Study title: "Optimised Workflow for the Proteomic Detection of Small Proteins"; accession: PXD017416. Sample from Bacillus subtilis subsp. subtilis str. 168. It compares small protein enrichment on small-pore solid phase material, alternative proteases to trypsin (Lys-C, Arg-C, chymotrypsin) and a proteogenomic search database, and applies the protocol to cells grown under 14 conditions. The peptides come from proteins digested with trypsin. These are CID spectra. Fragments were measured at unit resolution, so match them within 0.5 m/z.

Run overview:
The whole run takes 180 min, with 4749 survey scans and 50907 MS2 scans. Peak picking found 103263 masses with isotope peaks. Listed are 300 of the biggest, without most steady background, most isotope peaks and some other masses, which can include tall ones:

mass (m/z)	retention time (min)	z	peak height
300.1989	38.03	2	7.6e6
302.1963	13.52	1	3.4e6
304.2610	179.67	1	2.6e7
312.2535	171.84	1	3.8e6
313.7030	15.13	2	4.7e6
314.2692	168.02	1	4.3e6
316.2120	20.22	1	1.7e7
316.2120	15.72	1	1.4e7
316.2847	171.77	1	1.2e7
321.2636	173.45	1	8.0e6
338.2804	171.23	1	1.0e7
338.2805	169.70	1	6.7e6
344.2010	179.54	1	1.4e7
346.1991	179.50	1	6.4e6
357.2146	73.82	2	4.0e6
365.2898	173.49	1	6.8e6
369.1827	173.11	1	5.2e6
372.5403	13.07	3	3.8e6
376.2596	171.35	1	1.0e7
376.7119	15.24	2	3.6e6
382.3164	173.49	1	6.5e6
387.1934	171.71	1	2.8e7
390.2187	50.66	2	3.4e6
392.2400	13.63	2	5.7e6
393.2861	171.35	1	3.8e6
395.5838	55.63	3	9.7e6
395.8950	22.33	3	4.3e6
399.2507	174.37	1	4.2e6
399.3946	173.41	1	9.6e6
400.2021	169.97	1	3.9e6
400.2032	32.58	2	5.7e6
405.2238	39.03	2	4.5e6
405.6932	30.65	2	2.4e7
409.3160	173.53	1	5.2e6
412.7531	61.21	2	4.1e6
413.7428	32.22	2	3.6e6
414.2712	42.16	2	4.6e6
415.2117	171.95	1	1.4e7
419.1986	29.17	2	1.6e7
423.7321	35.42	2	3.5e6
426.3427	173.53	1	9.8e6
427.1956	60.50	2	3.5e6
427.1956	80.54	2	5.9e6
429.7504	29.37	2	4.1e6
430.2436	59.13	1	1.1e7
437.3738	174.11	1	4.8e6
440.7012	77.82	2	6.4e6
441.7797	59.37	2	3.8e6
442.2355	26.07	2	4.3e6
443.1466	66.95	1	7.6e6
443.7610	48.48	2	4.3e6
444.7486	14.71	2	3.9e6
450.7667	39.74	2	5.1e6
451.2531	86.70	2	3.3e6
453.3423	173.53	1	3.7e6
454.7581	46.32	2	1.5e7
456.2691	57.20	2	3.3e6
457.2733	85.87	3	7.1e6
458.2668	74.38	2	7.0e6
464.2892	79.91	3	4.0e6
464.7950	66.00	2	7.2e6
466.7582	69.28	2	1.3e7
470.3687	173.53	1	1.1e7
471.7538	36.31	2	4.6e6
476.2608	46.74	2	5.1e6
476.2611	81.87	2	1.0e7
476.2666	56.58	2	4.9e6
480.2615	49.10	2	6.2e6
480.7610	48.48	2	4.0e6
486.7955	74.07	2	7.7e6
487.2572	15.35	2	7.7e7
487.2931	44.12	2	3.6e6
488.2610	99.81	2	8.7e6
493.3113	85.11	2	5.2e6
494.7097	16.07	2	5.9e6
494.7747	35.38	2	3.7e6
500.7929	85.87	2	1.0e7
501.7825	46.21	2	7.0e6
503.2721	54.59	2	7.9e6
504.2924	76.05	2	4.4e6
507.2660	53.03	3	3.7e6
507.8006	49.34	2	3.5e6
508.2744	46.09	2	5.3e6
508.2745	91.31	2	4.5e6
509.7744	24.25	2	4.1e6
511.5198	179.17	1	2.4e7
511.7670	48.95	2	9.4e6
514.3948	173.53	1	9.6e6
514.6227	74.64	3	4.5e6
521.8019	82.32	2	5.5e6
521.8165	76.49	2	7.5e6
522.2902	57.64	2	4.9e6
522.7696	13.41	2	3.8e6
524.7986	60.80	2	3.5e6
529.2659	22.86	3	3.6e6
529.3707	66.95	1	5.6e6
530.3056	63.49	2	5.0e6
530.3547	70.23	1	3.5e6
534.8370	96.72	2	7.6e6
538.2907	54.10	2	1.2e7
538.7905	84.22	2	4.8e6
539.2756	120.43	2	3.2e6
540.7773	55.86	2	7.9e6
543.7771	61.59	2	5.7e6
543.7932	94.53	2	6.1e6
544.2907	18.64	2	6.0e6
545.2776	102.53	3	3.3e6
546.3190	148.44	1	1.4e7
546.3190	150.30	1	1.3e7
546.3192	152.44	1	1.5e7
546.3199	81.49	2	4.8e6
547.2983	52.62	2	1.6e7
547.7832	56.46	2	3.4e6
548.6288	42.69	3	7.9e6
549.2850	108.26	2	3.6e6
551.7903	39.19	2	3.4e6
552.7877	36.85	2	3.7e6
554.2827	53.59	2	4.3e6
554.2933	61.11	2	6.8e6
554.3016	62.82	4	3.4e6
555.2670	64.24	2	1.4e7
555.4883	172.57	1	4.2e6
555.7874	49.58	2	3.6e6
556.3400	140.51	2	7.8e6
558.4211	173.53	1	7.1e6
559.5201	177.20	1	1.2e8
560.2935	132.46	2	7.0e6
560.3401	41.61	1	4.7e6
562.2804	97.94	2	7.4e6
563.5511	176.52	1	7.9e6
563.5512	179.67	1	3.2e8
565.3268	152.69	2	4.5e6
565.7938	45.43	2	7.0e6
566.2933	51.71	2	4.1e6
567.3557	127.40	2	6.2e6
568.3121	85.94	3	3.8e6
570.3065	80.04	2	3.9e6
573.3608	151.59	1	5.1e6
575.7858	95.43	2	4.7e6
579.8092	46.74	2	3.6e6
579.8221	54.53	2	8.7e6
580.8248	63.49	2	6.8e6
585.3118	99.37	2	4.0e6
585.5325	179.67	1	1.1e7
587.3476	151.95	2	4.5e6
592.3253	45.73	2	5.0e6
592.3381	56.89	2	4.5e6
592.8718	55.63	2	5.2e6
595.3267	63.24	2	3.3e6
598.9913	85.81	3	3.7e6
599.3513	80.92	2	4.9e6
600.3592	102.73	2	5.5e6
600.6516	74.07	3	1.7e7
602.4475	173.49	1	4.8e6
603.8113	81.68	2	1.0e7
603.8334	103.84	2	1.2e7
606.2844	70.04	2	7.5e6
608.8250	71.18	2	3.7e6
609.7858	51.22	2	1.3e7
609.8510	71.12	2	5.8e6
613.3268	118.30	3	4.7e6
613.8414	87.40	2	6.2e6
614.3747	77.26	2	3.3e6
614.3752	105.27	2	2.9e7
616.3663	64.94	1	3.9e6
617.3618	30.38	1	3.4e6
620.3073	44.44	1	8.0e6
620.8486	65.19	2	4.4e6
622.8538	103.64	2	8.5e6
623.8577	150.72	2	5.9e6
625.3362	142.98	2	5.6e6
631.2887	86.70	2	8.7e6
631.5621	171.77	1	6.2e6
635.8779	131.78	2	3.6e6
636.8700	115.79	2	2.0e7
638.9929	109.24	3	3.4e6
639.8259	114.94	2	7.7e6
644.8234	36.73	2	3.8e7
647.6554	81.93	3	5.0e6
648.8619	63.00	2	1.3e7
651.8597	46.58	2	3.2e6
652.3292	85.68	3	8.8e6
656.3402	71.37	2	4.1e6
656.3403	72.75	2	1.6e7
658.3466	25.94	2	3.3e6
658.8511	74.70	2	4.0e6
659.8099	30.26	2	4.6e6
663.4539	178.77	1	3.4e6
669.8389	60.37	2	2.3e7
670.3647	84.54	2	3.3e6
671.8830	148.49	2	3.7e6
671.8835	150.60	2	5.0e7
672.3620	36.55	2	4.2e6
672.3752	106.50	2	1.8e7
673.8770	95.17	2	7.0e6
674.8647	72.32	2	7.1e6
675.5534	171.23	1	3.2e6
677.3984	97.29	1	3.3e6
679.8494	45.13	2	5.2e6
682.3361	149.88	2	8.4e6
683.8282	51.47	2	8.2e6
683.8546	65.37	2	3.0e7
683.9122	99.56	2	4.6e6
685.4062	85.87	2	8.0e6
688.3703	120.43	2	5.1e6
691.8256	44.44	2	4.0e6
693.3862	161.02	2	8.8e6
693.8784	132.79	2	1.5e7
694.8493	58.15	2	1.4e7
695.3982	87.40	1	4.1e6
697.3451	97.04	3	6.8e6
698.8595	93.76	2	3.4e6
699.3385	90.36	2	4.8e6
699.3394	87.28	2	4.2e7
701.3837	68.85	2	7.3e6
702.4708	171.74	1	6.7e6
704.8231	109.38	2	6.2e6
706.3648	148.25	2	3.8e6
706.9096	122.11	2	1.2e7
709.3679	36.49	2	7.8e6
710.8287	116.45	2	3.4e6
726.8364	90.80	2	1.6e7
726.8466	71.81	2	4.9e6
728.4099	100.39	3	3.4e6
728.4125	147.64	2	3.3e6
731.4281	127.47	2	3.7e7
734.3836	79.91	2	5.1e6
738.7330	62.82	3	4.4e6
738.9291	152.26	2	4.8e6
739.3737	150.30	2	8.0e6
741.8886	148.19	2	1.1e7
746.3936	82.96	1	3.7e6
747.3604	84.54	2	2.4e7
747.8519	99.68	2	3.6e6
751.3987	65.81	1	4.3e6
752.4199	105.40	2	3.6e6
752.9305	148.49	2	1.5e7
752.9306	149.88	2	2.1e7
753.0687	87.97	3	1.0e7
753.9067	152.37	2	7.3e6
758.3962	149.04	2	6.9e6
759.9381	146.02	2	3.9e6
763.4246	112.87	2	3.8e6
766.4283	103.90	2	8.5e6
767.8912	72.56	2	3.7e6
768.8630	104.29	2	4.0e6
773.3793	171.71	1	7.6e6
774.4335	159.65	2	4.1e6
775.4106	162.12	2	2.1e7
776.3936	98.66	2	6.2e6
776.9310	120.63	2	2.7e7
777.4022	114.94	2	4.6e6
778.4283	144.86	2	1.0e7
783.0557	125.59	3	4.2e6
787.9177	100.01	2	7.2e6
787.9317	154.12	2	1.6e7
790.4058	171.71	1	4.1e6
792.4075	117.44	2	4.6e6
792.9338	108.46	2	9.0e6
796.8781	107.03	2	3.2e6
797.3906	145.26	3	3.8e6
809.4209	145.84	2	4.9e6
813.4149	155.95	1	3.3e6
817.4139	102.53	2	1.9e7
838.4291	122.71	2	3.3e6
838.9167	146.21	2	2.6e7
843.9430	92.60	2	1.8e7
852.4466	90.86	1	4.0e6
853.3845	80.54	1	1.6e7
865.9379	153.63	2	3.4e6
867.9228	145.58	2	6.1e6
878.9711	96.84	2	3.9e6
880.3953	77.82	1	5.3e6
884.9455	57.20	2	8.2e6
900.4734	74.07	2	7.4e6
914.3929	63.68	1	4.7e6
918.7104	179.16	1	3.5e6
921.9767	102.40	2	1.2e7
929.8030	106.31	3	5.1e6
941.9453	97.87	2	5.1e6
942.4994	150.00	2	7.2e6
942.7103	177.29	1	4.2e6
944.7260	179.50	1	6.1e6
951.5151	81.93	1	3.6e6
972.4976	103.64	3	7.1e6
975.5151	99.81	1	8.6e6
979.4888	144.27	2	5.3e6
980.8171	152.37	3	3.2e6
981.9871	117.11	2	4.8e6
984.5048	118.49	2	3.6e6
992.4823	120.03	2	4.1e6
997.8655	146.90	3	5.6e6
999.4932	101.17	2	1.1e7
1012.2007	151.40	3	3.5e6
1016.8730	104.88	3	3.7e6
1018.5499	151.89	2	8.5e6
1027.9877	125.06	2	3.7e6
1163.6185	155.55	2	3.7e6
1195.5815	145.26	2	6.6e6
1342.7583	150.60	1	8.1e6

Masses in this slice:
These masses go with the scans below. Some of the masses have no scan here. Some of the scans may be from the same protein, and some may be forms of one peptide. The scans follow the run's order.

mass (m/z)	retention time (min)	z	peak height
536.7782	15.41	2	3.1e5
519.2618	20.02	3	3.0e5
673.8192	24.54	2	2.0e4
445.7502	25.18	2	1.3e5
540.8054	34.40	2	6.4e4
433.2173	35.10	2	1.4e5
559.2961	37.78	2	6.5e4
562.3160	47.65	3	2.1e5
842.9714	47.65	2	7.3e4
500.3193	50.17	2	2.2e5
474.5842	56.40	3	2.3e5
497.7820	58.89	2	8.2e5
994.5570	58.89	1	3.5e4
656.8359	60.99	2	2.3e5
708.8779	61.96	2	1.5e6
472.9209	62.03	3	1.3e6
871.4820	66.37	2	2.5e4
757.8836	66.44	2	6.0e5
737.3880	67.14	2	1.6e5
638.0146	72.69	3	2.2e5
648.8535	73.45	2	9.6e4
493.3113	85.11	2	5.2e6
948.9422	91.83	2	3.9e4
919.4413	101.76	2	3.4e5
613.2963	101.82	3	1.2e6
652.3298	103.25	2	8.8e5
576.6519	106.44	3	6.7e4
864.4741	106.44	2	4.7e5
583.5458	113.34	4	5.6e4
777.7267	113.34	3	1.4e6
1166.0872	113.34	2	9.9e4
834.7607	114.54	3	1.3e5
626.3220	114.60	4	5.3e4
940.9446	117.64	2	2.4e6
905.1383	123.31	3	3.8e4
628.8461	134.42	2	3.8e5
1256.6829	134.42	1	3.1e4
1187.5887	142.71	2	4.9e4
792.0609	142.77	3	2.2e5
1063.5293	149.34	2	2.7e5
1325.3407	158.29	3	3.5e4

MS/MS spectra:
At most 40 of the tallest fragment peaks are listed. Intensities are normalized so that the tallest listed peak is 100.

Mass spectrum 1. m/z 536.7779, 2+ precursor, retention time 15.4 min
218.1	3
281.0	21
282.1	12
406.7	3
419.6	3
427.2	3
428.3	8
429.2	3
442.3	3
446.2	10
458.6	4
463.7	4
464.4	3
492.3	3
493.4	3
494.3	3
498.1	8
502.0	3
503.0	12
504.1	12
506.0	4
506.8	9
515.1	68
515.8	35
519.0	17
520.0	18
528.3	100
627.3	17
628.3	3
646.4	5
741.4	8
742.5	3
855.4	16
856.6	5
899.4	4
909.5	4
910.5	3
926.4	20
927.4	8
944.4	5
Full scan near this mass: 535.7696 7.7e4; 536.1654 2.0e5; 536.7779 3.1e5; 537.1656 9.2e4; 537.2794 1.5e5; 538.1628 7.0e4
Potential peptides:
1. [Carbamyl]-LNRAENNAK - 0.90
Peaks accounted for: 218.1 y2, 427.2 b3, 428.3 y4-18 or b7^2, 446.2 y4, 463.7 b8^2, 627.3 b5, 646.4 y6, 741.4 b6, 742.5 b6+i, 855.4 b7, 856.6 b7+i, 899.4 y8-17, 909.5 b8-17, 910.5 b8-17+i, 926.4 b8, 927.4 b8+i

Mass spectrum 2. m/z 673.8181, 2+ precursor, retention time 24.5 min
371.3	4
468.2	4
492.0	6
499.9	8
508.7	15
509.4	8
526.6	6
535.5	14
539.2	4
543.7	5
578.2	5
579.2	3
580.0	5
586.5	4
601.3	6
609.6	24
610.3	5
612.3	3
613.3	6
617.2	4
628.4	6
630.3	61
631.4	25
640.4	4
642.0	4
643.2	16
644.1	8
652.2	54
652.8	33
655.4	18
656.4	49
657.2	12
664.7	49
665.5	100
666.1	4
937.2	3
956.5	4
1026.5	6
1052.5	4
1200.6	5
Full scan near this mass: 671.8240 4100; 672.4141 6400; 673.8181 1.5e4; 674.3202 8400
Potential peptides:
1. [Carbamyl]-ASEHAARMTAMK - 0.65
Peaks accounted for: 468.2 b4, 508.7 y9^2, 535.5 b10^2, 539.2 b5, 664.7 precursor-18^2, 1052.5 b10-17, 1200.6 b11

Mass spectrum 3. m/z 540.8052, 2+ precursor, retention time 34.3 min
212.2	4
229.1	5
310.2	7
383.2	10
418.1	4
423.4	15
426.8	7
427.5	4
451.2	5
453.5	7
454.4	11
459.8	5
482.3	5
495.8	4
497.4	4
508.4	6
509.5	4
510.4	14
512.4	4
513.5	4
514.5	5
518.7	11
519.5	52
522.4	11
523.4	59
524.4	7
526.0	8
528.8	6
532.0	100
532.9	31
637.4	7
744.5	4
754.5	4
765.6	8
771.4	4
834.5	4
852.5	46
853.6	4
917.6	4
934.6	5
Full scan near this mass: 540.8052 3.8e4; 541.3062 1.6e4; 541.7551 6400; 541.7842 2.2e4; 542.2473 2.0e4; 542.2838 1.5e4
Potential peptides:
1. GK[Carbamyl]SQTILYK - 0.55
2. [Carbamyl]-GKSQTILYK - 0.30
These differ only in where the modification sits.
Fragments explained for the first candidate: 212.2 b2-17, 229.1 b2, 310.2 y2, 383.2 y6^2, 423.4 y3, 426.8 y7^2, 512.4 y8^2, 519.5 y4-17, 532.0 precursor-18^2, 637.4 y5, 754.5 b7-17, 765.6 y6, 771.4 b7, 834.5 y7-18, 852.5 y7, 853.6 y7+i, 917.6 b8-17, 934.6 b8

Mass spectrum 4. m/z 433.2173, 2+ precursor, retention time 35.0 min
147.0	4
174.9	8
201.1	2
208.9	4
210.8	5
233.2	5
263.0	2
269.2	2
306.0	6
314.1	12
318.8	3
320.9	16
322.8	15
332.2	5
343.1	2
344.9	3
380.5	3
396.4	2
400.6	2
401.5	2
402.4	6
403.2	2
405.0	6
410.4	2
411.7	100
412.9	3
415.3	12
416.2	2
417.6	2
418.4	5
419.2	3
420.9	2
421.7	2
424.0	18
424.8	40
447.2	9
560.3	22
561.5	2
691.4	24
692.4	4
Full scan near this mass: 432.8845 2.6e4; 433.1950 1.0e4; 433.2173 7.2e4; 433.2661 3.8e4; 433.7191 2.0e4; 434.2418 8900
Potential peptides:
1. [Carbamyl]-MMIDGKK - 0.85
Peaks accounted for: 174.9 b1, 306.0 b2, 314.1 y3-18, 332.2 y3, 424.0 precursor-18^2, 447.2 y4, 560.3 y5, 691.4 y6, 692.4 y6+i

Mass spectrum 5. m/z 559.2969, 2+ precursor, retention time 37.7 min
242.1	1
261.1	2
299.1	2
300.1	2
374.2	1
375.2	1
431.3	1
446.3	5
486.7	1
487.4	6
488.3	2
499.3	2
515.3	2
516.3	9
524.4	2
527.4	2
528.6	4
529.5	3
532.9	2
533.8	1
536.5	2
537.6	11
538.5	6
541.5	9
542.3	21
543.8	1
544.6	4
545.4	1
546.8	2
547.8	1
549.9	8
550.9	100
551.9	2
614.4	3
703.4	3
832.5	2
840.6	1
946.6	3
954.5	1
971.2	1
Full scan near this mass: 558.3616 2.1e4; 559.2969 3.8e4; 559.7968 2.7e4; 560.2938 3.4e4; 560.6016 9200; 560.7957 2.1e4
Potential peptides:
1. [Carbamyl]-KNETDLLNK - 0.55
2. K[Carbamyl]NETDLLNK - 0.30
These differ only in where the modification sits.
Fragments explained for the first candidate: 374.2 y3, 487.4 y4, 516.3 b4, 614.4 b5-17, 703.4 y6, 832.5 y7, 946.6 y8

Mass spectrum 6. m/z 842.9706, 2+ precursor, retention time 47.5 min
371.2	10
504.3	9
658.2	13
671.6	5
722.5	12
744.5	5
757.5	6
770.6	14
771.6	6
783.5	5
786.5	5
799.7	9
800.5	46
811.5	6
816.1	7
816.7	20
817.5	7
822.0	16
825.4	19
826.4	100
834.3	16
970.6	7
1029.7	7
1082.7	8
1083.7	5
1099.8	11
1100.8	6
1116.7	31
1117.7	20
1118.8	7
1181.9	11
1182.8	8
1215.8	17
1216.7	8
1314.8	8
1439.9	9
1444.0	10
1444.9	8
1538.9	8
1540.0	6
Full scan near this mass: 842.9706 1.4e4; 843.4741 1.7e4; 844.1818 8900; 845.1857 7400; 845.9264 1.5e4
Potential peptides:
1. IQEVVSNVGRVSGNVK - 0.99
Peaks accounted for: 371.2 b3, 504.3 y5, 658.2 y13^2, 722.5 y14^2, 770.6 b7, 771.6 b7+i, 786.5 y15^2, 799.7 y8-17, 816.7 y8, 834.3 precursor-18^2, 1029.7 y10, 1082.7 b10, 1083.7 b10+i, 1099.8 y11-17, 1100.8 y11-17+i, 1116.7 y11, 1117.7 y11+i, 1181.9 b11, 1182.8 b11+i, 1215.8 y12, 1216.7 y12+i, 1314.8 y13, 1439.9 b14, 1444.0 y14, 1444.9 y14+i, 1538.9 b15, 1540.0 b15+i

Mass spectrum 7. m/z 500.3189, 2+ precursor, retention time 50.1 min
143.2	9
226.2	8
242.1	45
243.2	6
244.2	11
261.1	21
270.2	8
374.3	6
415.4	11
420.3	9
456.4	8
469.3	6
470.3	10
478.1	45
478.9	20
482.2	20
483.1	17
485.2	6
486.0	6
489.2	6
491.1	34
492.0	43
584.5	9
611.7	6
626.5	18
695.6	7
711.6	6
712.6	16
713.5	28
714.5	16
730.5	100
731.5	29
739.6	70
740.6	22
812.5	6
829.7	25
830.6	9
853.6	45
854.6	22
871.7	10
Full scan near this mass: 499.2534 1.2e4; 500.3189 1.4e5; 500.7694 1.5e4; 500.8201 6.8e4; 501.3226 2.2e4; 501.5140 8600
Potential peptides:
1. [Carbamidomethyl]-LVSRLINK - 0.85
Peaks accounted for: 143.2 a1, 242.1 a2, 244.2 y2-17 or y4^2, 261.1 y2, 270.2 b2, 374.3 y3, 415.4 y7^2, 469.3 y4-18, 470.3 y4-17, 491.1 precursor-18^2, 626.5 b5, 711.6 a6, 712.6 y6-18, 713.5 y6-17, 714.5 y6-17+i, 730.5 y6, 731.5 y6+i, 739.6 b6, 740.6 b6+i, 812.5 y7-17, 829.7 y7, 830.6 y7+i, 853.6 b7, 854.6 b7+i

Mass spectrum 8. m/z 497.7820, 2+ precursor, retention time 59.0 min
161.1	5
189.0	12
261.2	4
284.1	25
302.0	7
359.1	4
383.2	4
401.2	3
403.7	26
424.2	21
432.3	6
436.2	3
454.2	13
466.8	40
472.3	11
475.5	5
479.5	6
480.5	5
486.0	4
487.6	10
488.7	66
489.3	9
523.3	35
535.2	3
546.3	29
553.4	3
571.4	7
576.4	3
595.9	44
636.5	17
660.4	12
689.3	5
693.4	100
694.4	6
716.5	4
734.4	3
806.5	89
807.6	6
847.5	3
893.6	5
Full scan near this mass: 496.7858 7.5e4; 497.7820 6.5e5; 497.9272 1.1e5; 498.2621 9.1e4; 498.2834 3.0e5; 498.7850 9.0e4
Potential peptides:
1. TSLGLVYGGK - 0.99
Peaks accounted for: 161.1 a2, 189.0 b2, 261.2 y3, 284.1 b3-18, 302.0 b3, 359.1 b4, 403.7 y8^2, 424.2 y4, 454.2 b5-18, 472.3 b5, 488.7 precursor-18^2, 523.3 y5, 553.4 b6-18, 571.4 b6, 636.5 y6, 693.4 y7, 694.4 y7+i, 716.5 b7-18, 734.4 b7, 806.5 y8, 807.6 y8+i, 893.6 y9

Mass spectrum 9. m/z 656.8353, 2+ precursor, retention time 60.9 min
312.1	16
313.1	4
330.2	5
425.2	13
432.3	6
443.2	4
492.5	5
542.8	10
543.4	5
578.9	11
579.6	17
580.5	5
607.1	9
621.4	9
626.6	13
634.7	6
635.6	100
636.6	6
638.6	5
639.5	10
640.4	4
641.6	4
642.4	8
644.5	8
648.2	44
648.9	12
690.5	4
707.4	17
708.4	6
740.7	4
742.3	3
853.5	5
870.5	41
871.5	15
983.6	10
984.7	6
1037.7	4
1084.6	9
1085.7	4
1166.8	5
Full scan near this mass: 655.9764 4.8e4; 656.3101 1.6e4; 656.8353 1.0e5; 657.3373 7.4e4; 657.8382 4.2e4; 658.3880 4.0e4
Potential peptides:
1. [Carbamyl]-GGATLYQFREK - 0.85
Peaks accounted for: 312.1 b4-18, 330.2 b4, 425.2 b5-18, 432.3 y3, 443.2 b5, 492.5 y7^2, 542.8 y8^2, 579.6 y4, 580.5 y4+i, 607.1 y10^2, 648.2 precursor-18^2, 690.5 y5-17, 707.4 y5, 708.4 y5+i, 870.5 y6, 871.5 y6+i, 983.6 y7, 984.7 y7+i, 1037.7 b9, 1084.6 y8, 1085.7 y8+i

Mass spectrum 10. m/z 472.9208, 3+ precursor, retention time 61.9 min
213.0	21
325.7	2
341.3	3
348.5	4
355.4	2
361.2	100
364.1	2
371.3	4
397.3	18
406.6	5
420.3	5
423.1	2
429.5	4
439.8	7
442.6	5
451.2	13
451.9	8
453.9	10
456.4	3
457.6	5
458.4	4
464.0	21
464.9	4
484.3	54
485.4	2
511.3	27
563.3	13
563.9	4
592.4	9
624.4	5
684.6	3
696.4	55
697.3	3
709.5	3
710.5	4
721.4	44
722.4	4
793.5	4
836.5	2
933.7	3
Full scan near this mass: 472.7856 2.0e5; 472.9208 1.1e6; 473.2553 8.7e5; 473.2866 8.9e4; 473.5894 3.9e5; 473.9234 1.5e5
Potential peptides:
1. RDVLPDPIYNSK - 0.99
Peaks accounted for: 361.2 y6^2, 371.3 b3, 397.3 b7^2, 453.9 b8^2, 484.3 b4, 485.4 b4+i, 511.3 y4, 563.3 b5-18, 592.4 b10^2, 624.4 y5, 696.4 b6, 697.3 b6+i, 721.4 y6, 722.4 y6+i, 793.5 b7, 836.5 y7

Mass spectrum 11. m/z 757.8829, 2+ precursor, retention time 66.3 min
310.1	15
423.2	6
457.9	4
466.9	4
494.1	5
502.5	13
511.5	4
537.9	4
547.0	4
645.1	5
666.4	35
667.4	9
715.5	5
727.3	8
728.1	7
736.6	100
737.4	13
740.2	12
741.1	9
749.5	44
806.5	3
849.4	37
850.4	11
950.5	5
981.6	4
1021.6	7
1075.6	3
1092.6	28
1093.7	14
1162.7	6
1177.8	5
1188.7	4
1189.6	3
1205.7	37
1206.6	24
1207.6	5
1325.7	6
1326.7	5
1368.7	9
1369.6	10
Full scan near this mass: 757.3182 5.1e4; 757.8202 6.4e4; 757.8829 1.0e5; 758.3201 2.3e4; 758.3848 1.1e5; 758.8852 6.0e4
Potential peptides: unknown

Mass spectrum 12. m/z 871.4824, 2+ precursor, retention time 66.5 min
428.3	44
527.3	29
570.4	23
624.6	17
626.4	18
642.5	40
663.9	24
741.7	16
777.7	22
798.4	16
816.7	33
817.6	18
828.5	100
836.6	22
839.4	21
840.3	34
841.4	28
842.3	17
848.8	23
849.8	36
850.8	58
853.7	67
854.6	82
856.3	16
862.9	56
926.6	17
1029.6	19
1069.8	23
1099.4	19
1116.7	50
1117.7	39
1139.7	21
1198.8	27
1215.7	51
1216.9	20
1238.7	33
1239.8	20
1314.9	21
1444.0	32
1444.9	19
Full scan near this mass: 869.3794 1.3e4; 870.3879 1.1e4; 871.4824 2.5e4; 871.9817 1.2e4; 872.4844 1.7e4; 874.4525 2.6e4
Against scan 6, the neutral mass is about 57.02 Da heavier. Recurring here: scan 6's y8, y10, y11, y12, y13 and y14. Shifted by that mass: scan 6's b3 to 428.3, b10 to 1139.7, b11 to 1238.7.
Potential peptides:
1. [Carbamidomethyl]-IQEVVSNVGRVSGNVK - 0.75
Peaks accounted for: 428.3 b3, 527.3 b4, 570.4 b10^2, 626.4 b5, 777.7 y15-18^2, 798.4 y8-18 or b15^2, 816.7 y8, 817.6 y8+i, 862.9 precursor-18^2, 926.6 b8, 1029.6 y10, 1116.7 y11, 1117.7 y11+i, 1139.7 b10, 1198.8 y12-17, 1215.7 y12, 1216.9 y12+i, 1238.7 b11, 1239.8 b11+i, 1314.9 y13, 1444.0 y14, 1444.9 y14+i

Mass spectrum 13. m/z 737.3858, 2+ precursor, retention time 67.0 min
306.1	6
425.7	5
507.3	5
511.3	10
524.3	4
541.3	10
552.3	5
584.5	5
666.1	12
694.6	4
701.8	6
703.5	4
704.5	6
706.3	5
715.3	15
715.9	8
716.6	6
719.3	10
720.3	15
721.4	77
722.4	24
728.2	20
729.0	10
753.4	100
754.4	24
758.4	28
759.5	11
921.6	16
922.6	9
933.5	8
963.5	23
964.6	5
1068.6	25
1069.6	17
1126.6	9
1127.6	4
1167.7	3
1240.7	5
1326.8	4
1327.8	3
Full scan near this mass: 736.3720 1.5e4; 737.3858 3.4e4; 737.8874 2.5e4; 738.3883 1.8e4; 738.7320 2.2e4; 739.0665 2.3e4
Compared with scan 10, this peptide measures about 57.02 Da heavier. The peaks in common include that scan's y4 and y6. Shifted by that mass, divided by the ion's charge: scan 10's b4 to 541.3, b6 to 753.4, b7^2 to 425.7.
Potential peptides:
1. [Carbamidomethyl]-RDVLPDPIYNSK - 0.55
Peaks accounted for: 425.7 b7^2, 511.3 y4, 524.3 b4-17, 541.3 b4, 703.5 y6-18, 704.5 y6-17, 721.4 y6, 722.4 y6+i, 728.2 precursor-18^2, 753.4 b6, 754.4 b6+i, 933.5 y8, 963.5 b8, 964.6 b8+i, 1126.6 b9, 1240.7 b10

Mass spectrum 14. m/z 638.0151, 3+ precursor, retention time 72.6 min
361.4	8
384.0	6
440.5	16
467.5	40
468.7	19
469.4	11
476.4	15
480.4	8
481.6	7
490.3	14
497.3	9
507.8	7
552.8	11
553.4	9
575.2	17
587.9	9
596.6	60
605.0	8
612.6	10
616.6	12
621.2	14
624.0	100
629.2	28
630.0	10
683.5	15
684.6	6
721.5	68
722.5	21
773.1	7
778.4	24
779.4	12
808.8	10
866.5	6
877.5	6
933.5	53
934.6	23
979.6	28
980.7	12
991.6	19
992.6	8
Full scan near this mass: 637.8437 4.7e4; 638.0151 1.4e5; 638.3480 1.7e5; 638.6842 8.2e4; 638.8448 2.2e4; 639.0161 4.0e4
Potential peptides:
1. [Carbamyl]-GPVAKRDVLPDPIYNSK - 0.35
Peaks accounted for: 361.4 y6^2, 467.5 y8^2, 490.3 b9^2, 596.6 b11^2, 605.0 y16^3, 721.5 y6, 722.5 y6+i, 773.1 y13^2, 808.8 y14^2, 866.5 b8, 933.5 y8, 934.6 y8+i, 979.6 b9, 980.7 b9+i

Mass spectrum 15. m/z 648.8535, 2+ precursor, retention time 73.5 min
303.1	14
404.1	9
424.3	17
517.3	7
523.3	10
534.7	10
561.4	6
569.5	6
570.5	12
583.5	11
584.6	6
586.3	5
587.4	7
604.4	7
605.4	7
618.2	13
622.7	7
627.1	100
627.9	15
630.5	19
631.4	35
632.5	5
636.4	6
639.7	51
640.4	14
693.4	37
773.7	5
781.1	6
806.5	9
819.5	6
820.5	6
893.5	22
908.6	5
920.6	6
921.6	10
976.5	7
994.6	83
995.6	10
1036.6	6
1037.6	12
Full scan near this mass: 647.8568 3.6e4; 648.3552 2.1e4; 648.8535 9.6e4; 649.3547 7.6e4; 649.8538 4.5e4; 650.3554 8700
Against scan 8, this peptide measures about 302.14 Da heavier. The peaks in common include scan 8's y4, y5, y6, y7, y8 and y9. Shifted by that mass: scan 8's b3 to 604.4 (b5 here), b7 to 1036.6 (b9 here).
Potential peptides:
1. MK[Carbamyl]TSLGLVYGGK - 0.55
2. [Carbamyl]-MKTSLGLVYGGK - 0.35
These differ only in where the modification sits.
Fragments explained for the first candidate: 303.1 b2, 404.1 b3, 424.3 y4, 523.3 y5, 583.5 y11^2, 586.3 b5-18, 587.4 b5-17, 604.4 b5, 636.4 y6, 639.7 precursor-18^2, 693.4 y7, 806.5 y8, 893.5 y9, 976.5 y10-18, 994.6 y10, 995.6 y10+i, 1036.6 b9

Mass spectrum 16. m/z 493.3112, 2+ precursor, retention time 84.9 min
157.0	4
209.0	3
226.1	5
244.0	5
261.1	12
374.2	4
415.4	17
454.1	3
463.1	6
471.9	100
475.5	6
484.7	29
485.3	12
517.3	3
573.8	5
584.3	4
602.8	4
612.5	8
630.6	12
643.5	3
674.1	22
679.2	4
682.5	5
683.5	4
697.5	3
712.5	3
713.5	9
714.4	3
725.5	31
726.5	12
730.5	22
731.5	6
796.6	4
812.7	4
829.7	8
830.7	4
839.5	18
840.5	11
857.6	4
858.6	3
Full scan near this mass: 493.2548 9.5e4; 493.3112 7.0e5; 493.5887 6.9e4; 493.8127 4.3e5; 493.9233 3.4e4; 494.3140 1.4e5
Compared with scan 7, the neutral mass is about 14.02 Da lighter. The peaks in common include that scan's y2, y3, y6, y7 and y7^2. Moved by the same mass: scan 7's b5 to 612.5, b6 to 725.5, b7 to 839.5.
Potential peptides:
1. [Carbamyl]-LVSRLINK - 0.85
Peaks accounted for: 157.0 b1, 261.1 y2, 374.2 y3, 415.4 y7^2, 484.7 precursor-18^2, 612.5 b5, 643.5 y5, 697.5 a6, 712.5 y6-18, 713.5 y6-17, 714.4 y6-17+i, 725.5 b6, 726.5 b6+i, 730.5 y6, 731.5 y6+i, 829.7 y7, 830.7 y7+i, 839.5 b7, 840.5 b7+i

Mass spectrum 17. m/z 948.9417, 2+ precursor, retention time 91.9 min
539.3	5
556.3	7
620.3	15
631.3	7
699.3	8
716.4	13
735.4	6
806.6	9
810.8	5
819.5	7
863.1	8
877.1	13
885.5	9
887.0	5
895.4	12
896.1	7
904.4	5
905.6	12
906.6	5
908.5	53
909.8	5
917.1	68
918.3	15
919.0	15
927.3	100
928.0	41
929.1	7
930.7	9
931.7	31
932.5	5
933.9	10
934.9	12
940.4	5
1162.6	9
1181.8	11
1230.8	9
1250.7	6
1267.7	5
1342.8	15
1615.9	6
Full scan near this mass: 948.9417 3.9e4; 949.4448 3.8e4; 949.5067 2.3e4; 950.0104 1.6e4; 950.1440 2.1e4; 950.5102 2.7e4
Potential peptides:
1. [Carbamyl]-ERTGNDAM[Oxidation]EVFEQALK - 0.35
Peaks accounted for: 699.3 b6-17, 716.4 b6, 735.4 y6, 819.5 b14^2, 863.1 y15^2, 1162.6 b10, 1181.8 y10

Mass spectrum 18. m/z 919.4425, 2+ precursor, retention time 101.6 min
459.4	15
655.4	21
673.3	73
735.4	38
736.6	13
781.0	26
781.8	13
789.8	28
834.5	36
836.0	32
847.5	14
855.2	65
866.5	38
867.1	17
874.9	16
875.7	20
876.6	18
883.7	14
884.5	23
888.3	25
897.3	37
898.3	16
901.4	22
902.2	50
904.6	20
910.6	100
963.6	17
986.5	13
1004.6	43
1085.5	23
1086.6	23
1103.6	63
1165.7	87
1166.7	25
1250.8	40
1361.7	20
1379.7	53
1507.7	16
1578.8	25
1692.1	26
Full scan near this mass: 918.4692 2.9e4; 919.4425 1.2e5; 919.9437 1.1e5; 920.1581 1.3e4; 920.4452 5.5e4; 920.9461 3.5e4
Potential peptides:
1. ERTGNDAMEVFEQALK - 0.99
Peaks accounted for: 459.4 y4, 655.4 b6-18, 673.3 b6, 735.4 y6, 736.6 y6+i, 834.5 y7, 847.5 a8, 855.2 y15^2, 875.7 b8, 910.6 precursor-18^2, 963.6 y8, 986.5 b9-18, 1004.6 b9, 1085.5 b10-18, 1086.6 b10-17, 1103.6 b10, 1165.7 y10, 1166.7 y10+i, 1250.8 b11, 1361.7 b12-18, 1379.7 b12, 1507.7 b13, 1578.8 b14, 1692.1 b15

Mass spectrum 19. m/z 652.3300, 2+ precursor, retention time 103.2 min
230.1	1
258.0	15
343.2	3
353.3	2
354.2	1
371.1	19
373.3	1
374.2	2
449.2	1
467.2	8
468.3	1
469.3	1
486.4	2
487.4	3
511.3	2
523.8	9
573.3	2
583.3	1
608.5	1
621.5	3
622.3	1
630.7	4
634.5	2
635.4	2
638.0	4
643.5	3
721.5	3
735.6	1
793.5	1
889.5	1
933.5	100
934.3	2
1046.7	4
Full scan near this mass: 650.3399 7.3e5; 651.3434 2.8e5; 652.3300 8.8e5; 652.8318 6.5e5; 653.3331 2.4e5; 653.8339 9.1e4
Compared with scan 10, this peptide measures about 113.10 Da lighter. The peaks in common include scan 10's y6. Moved by the same mass: that scan's b3 to 258.0 (b2 here), b4 to 371.1 (b3 here).
Potential peptides:
1. [Carbamyl]-DVLPDPIYNSK - 0.80
Peaks accounted for: 258.0 b2, 343.2 a3, 371.1 b3, 467.2 y8^2, 523.8 y9^2, 643.5 precursor-18^2, 721.5 y6, 793.5 b7, 933.5 y8, 934.3 y8+i, 1046.7 y9

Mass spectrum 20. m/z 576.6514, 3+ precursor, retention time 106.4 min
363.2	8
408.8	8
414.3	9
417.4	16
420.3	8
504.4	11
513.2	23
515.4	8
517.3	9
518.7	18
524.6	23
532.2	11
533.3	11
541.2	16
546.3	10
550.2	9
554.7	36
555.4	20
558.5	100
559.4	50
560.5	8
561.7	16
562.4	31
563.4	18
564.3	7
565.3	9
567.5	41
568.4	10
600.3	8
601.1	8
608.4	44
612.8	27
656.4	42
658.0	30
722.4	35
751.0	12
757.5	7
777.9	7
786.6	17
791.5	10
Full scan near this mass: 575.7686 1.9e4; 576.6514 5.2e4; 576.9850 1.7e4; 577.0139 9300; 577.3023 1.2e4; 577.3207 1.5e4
Relative to scan 6, the neutral mass is about 43.01 Da heavier. Shared peaks include that scan's y5, y13^2, y14^2 and y15^2. Moved by the same mass: scan 6's b3 to 414.3.
Potential peptides:
1. [Carbamyl]-IQEVVSNVGRVSGNVK - 0.85
Peaks accounted for: 408.8 y8^2, 414.3 b3, 417.4 y4, 504.4 y5, 513.2 b4, 515.4 y10^2, 608.4 y12^2, 656.4 b12^2, 658.0 y13^2, 722.4 y14^2, 786.6 y15^2, 791.5 b15^2

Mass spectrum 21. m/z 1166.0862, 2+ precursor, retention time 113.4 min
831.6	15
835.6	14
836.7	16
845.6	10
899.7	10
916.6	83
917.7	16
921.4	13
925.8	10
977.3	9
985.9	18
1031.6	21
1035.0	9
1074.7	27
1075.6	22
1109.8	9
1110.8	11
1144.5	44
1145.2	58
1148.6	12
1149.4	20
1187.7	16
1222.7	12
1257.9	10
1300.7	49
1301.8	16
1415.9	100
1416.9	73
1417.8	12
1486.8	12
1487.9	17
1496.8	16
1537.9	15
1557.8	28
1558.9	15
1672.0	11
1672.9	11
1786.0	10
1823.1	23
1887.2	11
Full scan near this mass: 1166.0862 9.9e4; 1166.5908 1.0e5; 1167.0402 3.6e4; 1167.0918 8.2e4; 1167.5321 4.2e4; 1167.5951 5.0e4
Potential peptides:
1. TMEERLANEILDAANNTGAAVK - 0.99
Peaks accounted for: 831.6 b7, 836.7 b15^2, 845.6 y9, 916.6 y10, 917.7 y10+i, 921.4 y18^2, 1031.6 y11, 1074.7 b9, 1075.6 b9+i, 1144.5 y12, 1187.7 b10, 1257.9 y13, 1300.7 b11, 1301.8 b11+i, 1415.9 b12, 1416.9 b12+i, 1486.8 b13, 1557.8 b14, 1558.9 b14+i, 1672.0 b15, 1672.9 b15+i, 1786.0 b16, 1823.1 y18-18

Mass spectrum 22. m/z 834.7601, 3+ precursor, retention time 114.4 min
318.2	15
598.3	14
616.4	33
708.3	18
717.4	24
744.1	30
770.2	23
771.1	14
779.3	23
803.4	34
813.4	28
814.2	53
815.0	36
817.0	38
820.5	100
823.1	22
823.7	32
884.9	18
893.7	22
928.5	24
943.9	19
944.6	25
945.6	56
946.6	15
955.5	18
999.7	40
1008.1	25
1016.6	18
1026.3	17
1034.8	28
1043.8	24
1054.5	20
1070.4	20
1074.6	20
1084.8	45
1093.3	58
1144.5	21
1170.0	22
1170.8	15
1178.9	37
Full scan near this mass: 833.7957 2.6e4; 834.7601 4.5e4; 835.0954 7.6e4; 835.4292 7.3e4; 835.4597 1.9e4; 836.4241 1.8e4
Potential peptides:
1. TMEERLANEILDAANNTGAAVK[Carbamyl]K - 0.85
Peaks accounted for: 318.2 y2, 598.3 y6-18, 616.4 y6, 708.3 b12^2, 717.4 y7, 744.1 b13^2, 779.3 b14^2 or y15^2, 813.4 b7-18 or y8-18, 893.7 b16^2, 943.9 b17^2, 945.6 y9, 946.6 y9+i, 1008.1 b19^2, 1016.6 y10, 1043.8 b20^2, 1074.6 b9, 1093.3 b21^2, 1178.9 b22^2

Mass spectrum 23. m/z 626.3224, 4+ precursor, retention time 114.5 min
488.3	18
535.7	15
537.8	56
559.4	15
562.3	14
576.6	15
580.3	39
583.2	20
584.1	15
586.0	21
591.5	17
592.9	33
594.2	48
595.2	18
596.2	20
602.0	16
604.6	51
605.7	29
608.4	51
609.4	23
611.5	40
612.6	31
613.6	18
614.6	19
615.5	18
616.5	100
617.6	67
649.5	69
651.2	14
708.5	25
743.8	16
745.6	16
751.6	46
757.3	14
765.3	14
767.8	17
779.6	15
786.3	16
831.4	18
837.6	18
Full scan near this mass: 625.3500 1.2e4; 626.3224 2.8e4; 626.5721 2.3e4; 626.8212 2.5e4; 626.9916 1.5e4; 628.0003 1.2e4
Potential peptides:
1. TMEERLANEILDAANNTGAAVK[Carbamyl]K - 0.85
Peaks accounted for: 488.3 y4, 537.8 b9^2, 559.4 y5, 594.2 b10^2, 602.0 y12^2, 616.5 y6, 708.5 b12^2, 779.6 y15^2 or b14^2, 831.4 y8 or b7

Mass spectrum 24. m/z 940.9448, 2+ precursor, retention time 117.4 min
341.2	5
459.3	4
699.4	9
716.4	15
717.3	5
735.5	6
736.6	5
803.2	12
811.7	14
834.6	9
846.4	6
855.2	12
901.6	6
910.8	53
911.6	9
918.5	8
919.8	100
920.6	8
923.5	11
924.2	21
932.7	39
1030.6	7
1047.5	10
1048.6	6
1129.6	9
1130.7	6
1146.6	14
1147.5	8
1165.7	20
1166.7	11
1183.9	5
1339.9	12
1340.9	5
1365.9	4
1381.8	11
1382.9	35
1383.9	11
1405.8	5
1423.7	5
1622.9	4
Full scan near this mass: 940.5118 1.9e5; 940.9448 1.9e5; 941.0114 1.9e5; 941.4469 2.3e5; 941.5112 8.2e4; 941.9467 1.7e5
Potential peptides:
1. [Carbamyl]-ERTGNDAMEVFEQALK - 0.35
Peaks accounted for: 699.4 b6-17, 716.4 b6, 717.3 b6+i, 735.5 y6, 811.7 b14^2, 834.6 y7, 855.2 y15^2, 918.5 b8, 1030.6 b9-17, 1047.5 b9, 1048.6 b9+i, 1129.6 b10-17, 1130.7 b10-17+i, 1146.6 b10, 1147.5 b10+i, 1165.7 y10, 1166.7 y10+i, 1405.8 b12-17

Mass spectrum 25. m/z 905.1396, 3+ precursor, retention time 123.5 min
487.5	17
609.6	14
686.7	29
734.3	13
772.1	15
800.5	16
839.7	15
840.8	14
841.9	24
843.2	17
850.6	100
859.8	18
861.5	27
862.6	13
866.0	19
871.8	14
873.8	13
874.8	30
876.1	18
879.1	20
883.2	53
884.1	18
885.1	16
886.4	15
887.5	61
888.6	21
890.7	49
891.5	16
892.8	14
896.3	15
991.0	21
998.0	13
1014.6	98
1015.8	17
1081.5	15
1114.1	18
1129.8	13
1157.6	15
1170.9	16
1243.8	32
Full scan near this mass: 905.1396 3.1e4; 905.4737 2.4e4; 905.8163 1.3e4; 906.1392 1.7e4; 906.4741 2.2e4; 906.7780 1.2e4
Potential peptides:
1. AQAAC[Carbamidomethyl]REAGVPFIVNDDVELALNLK - 0.90
Peaks accounted for: 487.5 y4, 686.7 b13^2, 800.5 y7, 850.6 b16^2 or y15^2, 887.5 a9, 1014.6 b10 or y9, 1114.1 b21^2, 1129.8 y10, 1170.9 b22^2, 1243.8 y11

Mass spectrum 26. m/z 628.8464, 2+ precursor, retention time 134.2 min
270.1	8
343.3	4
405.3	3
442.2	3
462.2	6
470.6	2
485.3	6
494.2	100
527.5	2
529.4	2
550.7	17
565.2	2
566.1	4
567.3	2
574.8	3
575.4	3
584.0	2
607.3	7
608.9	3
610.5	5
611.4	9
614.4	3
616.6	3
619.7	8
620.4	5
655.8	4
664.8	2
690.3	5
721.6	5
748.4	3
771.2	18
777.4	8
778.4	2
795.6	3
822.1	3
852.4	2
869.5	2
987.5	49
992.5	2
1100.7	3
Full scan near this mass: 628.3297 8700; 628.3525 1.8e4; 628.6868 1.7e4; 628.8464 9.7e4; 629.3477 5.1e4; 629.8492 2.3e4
Potential peptides:
1. [Carbamyl]-LLPLSDLGSGGGK - 0.85
Peaks accounted for: 270.1 b2, 405.3 y5, 494.2 y11^2, 550.7 y12^2, 575.4 y7, 619.7 precursor-18^2, 690.3 y8, 777.4 y9, 778.4 y9+i, 795.6 b7, 852.4 b8, 987.5 y11, 1100.7 y12

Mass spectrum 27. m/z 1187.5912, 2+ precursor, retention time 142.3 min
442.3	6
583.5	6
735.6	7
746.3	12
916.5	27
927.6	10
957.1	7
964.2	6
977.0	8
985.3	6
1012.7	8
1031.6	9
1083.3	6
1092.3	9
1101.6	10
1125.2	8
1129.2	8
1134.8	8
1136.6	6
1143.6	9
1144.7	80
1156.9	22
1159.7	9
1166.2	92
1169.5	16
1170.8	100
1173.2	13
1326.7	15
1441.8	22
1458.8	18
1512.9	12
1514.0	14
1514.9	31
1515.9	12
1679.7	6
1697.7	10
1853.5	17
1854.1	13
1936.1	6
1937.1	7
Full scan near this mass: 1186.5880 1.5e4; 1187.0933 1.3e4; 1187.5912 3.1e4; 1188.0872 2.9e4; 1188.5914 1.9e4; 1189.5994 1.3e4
Potential peptides:
1. [Carbamyl]-TMEERLANEILDAANNTGAAVK - 0.35
Peaks accounted for: 916.5 y10, 1031.6 y11, 1144.7 y12, 1326.7 b11-17, 1441.8 b12-17, 1458.8 b12, 1512.9 b13-17, 1514.0 b13-17+i, 1697.7 b15-17

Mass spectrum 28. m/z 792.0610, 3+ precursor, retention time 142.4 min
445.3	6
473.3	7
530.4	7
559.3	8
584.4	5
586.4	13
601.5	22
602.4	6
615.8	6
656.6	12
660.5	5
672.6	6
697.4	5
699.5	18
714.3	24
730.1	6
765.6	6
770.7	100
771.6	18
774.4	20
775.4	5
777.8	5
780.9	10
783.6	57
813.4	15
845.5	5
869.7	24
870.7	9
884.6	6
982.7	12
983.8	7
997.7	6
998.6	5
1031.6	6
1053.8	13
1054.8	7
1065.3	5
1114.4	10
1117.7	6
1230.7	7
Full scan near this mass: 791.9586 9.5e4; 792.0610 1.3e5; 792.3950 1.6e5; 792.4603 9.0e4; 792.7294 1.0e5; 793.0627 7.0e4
Potential peptides:
1. [Carbamyl]-TMEERLANEILDAANNTGAAVK - 0.30
Peaks accounted for: 445.3 y5, 559.3 b9^2, 660.5 y7, 672.6 b11^2, 730.1 b12^2, 765.6 b13^2, 774.4 y8, 775.4 y8+i, 845.5 y9, 1031.6 y11, 1065.3 b20^2, 1114.4 b21^2, 1117.7 b9, 1230.7 b10

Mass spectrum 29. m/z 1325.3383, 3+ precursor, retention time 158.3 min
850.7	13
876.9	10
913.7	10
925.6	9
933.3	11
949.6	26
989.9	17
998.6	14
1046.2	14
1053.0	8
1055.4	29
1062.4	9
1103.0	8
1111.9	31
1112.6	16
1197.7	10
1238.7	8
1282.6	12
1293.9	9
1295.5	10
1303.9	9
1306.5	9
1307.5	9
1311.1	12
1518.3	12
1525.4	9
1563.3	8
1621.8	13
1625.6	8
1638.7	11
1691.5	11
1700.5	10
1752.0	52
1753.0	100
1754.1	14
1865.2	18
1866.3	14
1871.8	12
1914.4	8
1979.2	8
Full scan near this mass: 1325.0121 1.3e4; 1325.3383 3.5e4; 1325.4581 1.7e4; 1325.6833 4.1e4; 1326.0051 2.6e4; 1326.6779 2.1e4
Potential peptides:
1. RTASYEFEPSEEEVLEVLLPQYAESLIFGALLDSK isolated at M+1 - 0.35
2. RTASYEFEPSEEEVLEVLLPQ[Deamidated]YAESLIFGALLDSK - 0.10
A deamidated peptide is hard to tell from a heavier isotope of the unmodified one.
Fragments explained for the first candidate: 850.7 y8, 876.9 y16^2, 933.3 y17^2, 998.6 b17^2, 1046.2 b18-18^2, 1055.4 b18^2, 1111.9 b19^2, 1752.0 y16, 1865.2 y17, 1866.3 y17+i, 1914.4 b34^2, 1979.2 b17-17

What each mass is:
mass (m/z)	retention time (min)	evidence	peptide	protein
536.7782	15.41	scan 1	[Carbamyl]-LNRAENNAK	atpG
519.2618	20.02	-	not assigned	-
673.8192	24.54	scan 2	[Carbamyl]-ASEHAARMTAMK (uncertain)	atpG, if the peptide is right
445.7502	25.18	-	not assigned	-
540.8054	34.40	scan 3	GK[Carbamyl]SQTILYK (site uncertain)	rpsG
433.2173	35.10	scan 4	[Carbamyl]-MMIDGKK	rpsG
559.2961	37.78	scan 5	[Carbamyl]-KNETDLLNK (site uncertain)	immR
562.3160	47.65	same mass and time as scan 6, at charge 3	IQEVVSNVGRVSGNVK	atpG
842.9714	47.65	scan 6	IQEVVSNVGRVSGNVK	atpG
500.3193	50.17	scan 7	[Carbamidomethyl]-LVSRLINK	rpsG
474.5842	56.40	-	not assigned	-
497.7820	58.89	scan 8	TSLGLVYGGK	ddlA
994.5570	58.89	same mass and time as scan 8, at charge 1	TSLGLVYGGK	ddlA
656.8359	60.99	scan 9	[Carbamyl]-GGATLYQFREK	thiE
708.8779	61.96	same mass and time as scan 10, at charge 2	RDVLPDPIYNSK	rpsG
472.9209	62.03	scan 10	RDVLPDPIYNSK	rpsG
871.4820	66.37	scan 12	[Carbamidomethyl]-IQEVVSNVGRVSGNVK (uncertain)	atpG, if the peptide is right
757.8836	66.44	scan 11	not assigned	-
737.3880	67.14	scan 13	[Carbamidomethyl]-RDVLPDPIYNSK (uncertain)	rpsG, if the peptide is right
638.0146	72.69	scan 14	[Carbamyl]-GPVAKRDVLPDPIYNSK (only a guess)	rpsG, if the peptide is right
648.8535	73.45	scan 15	MK[Carbamyl]TSLGLVYGGK (site uncertain)	ddlA
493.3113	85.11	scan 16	[Carbamyl]-LVSRLINK	rpsG
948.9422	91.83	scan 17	[Carbamyl]-ERTGNDAM[Oxidation]EVFEQALK (only a guess)	rpsG, if the peptide is right
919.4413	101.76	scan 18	ERTGNDAMEVFEQALK	rpsG
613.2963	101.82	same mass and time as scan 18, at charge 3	ERTGNDAMEVFEQALK	rpsG
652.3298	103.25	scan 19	[Carbamyl]-DVLPDPIYNSK (uncertain)	rpsG, if the peptide is right
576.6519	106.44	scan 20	[Carbamyl]-IQEVVSNVGRVSGNVK	atpG
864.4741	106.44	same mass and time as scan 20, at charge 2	[Carbamyl]-IQEVVSNVGRVSGNVK	atpG
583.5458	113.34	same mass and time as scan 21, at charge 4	TMEERLANEILDAANNTGAAVK	rpsG
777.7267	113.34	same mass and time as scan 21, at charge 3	TMEERLANEILDAANNTGAAVK	rpsG
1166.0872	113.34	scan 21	TMEERLANEILDAANNTGAAVK	rpsG
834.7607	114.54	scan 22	TMEERLANEILDAANNTGAAVK[Carbamyl]K	rpsG
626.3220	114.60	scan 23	TMEERLANEILDAANNTGAAVK[Carbamyl]K	rpsG
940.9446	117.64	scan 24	[Carbamyl]-ERTGNDAMEVFEQALK (only a guess)	rpsG, if the peptide is right
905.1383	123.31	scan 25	AQAAC[Carbamidomethyl]REAGVPFIVNDDVELALNLK	thiE
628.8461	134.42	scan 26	[Carbamyl]-LLPLSDLGSGGGK	atpG
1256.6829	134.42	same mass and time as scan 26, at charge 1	[Carbamyl]-LLPLSDLGSGGGK	atpG
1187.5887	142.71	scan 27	[Carbamyl]-TMEERLANEILDAANNTGAAVK (only a guess)	rpsG, if the peptide is right
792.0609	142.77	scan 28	[Carbamyl]-TMEERLANEILDAANNTGAAVK (only a guess)	rpsG, if the peptide is right
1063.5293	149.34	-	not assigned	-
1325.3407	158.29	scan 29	RTASYEFEPSEEEVLEVLLPQYAESLIFGALLDSK isolated at M+1 (only a guess)	atpG, if the peptide is right

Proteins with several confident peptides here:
- Scans 1, 6, 20 and 26: 3 peptides of ATP synthase gamma chain (atpG, P37810). These scans cover residues 32-40, 49-64 and 188-200 of its 287 residues. Scans 2, 12 and 29 may belong here too.
- Scans 3, 4, 7, 10, 16, 18, 21, 22 and 23: 7 peptides of Small ribosomal subunit protein uS7 (rpsG, P21469). These scans cover residues 10-45, 52-67 and 115-137 of its 156 residues. Scans 13, 14, 17, 19, 24, 27 and 28 may belong here too.
- Scans 8 and 15: 2 peptides of D-alanine--D-alanine ligase (ddlA, A0A6M3Z7U9). These scans cover residues 1-12 of its 361 residues.
- Scans 9 and 25: 2 peptides of Thiamine-phosphate synthase (thiE, P39594). These scans cover residues 38-48 and 65-89 of its 222 residues.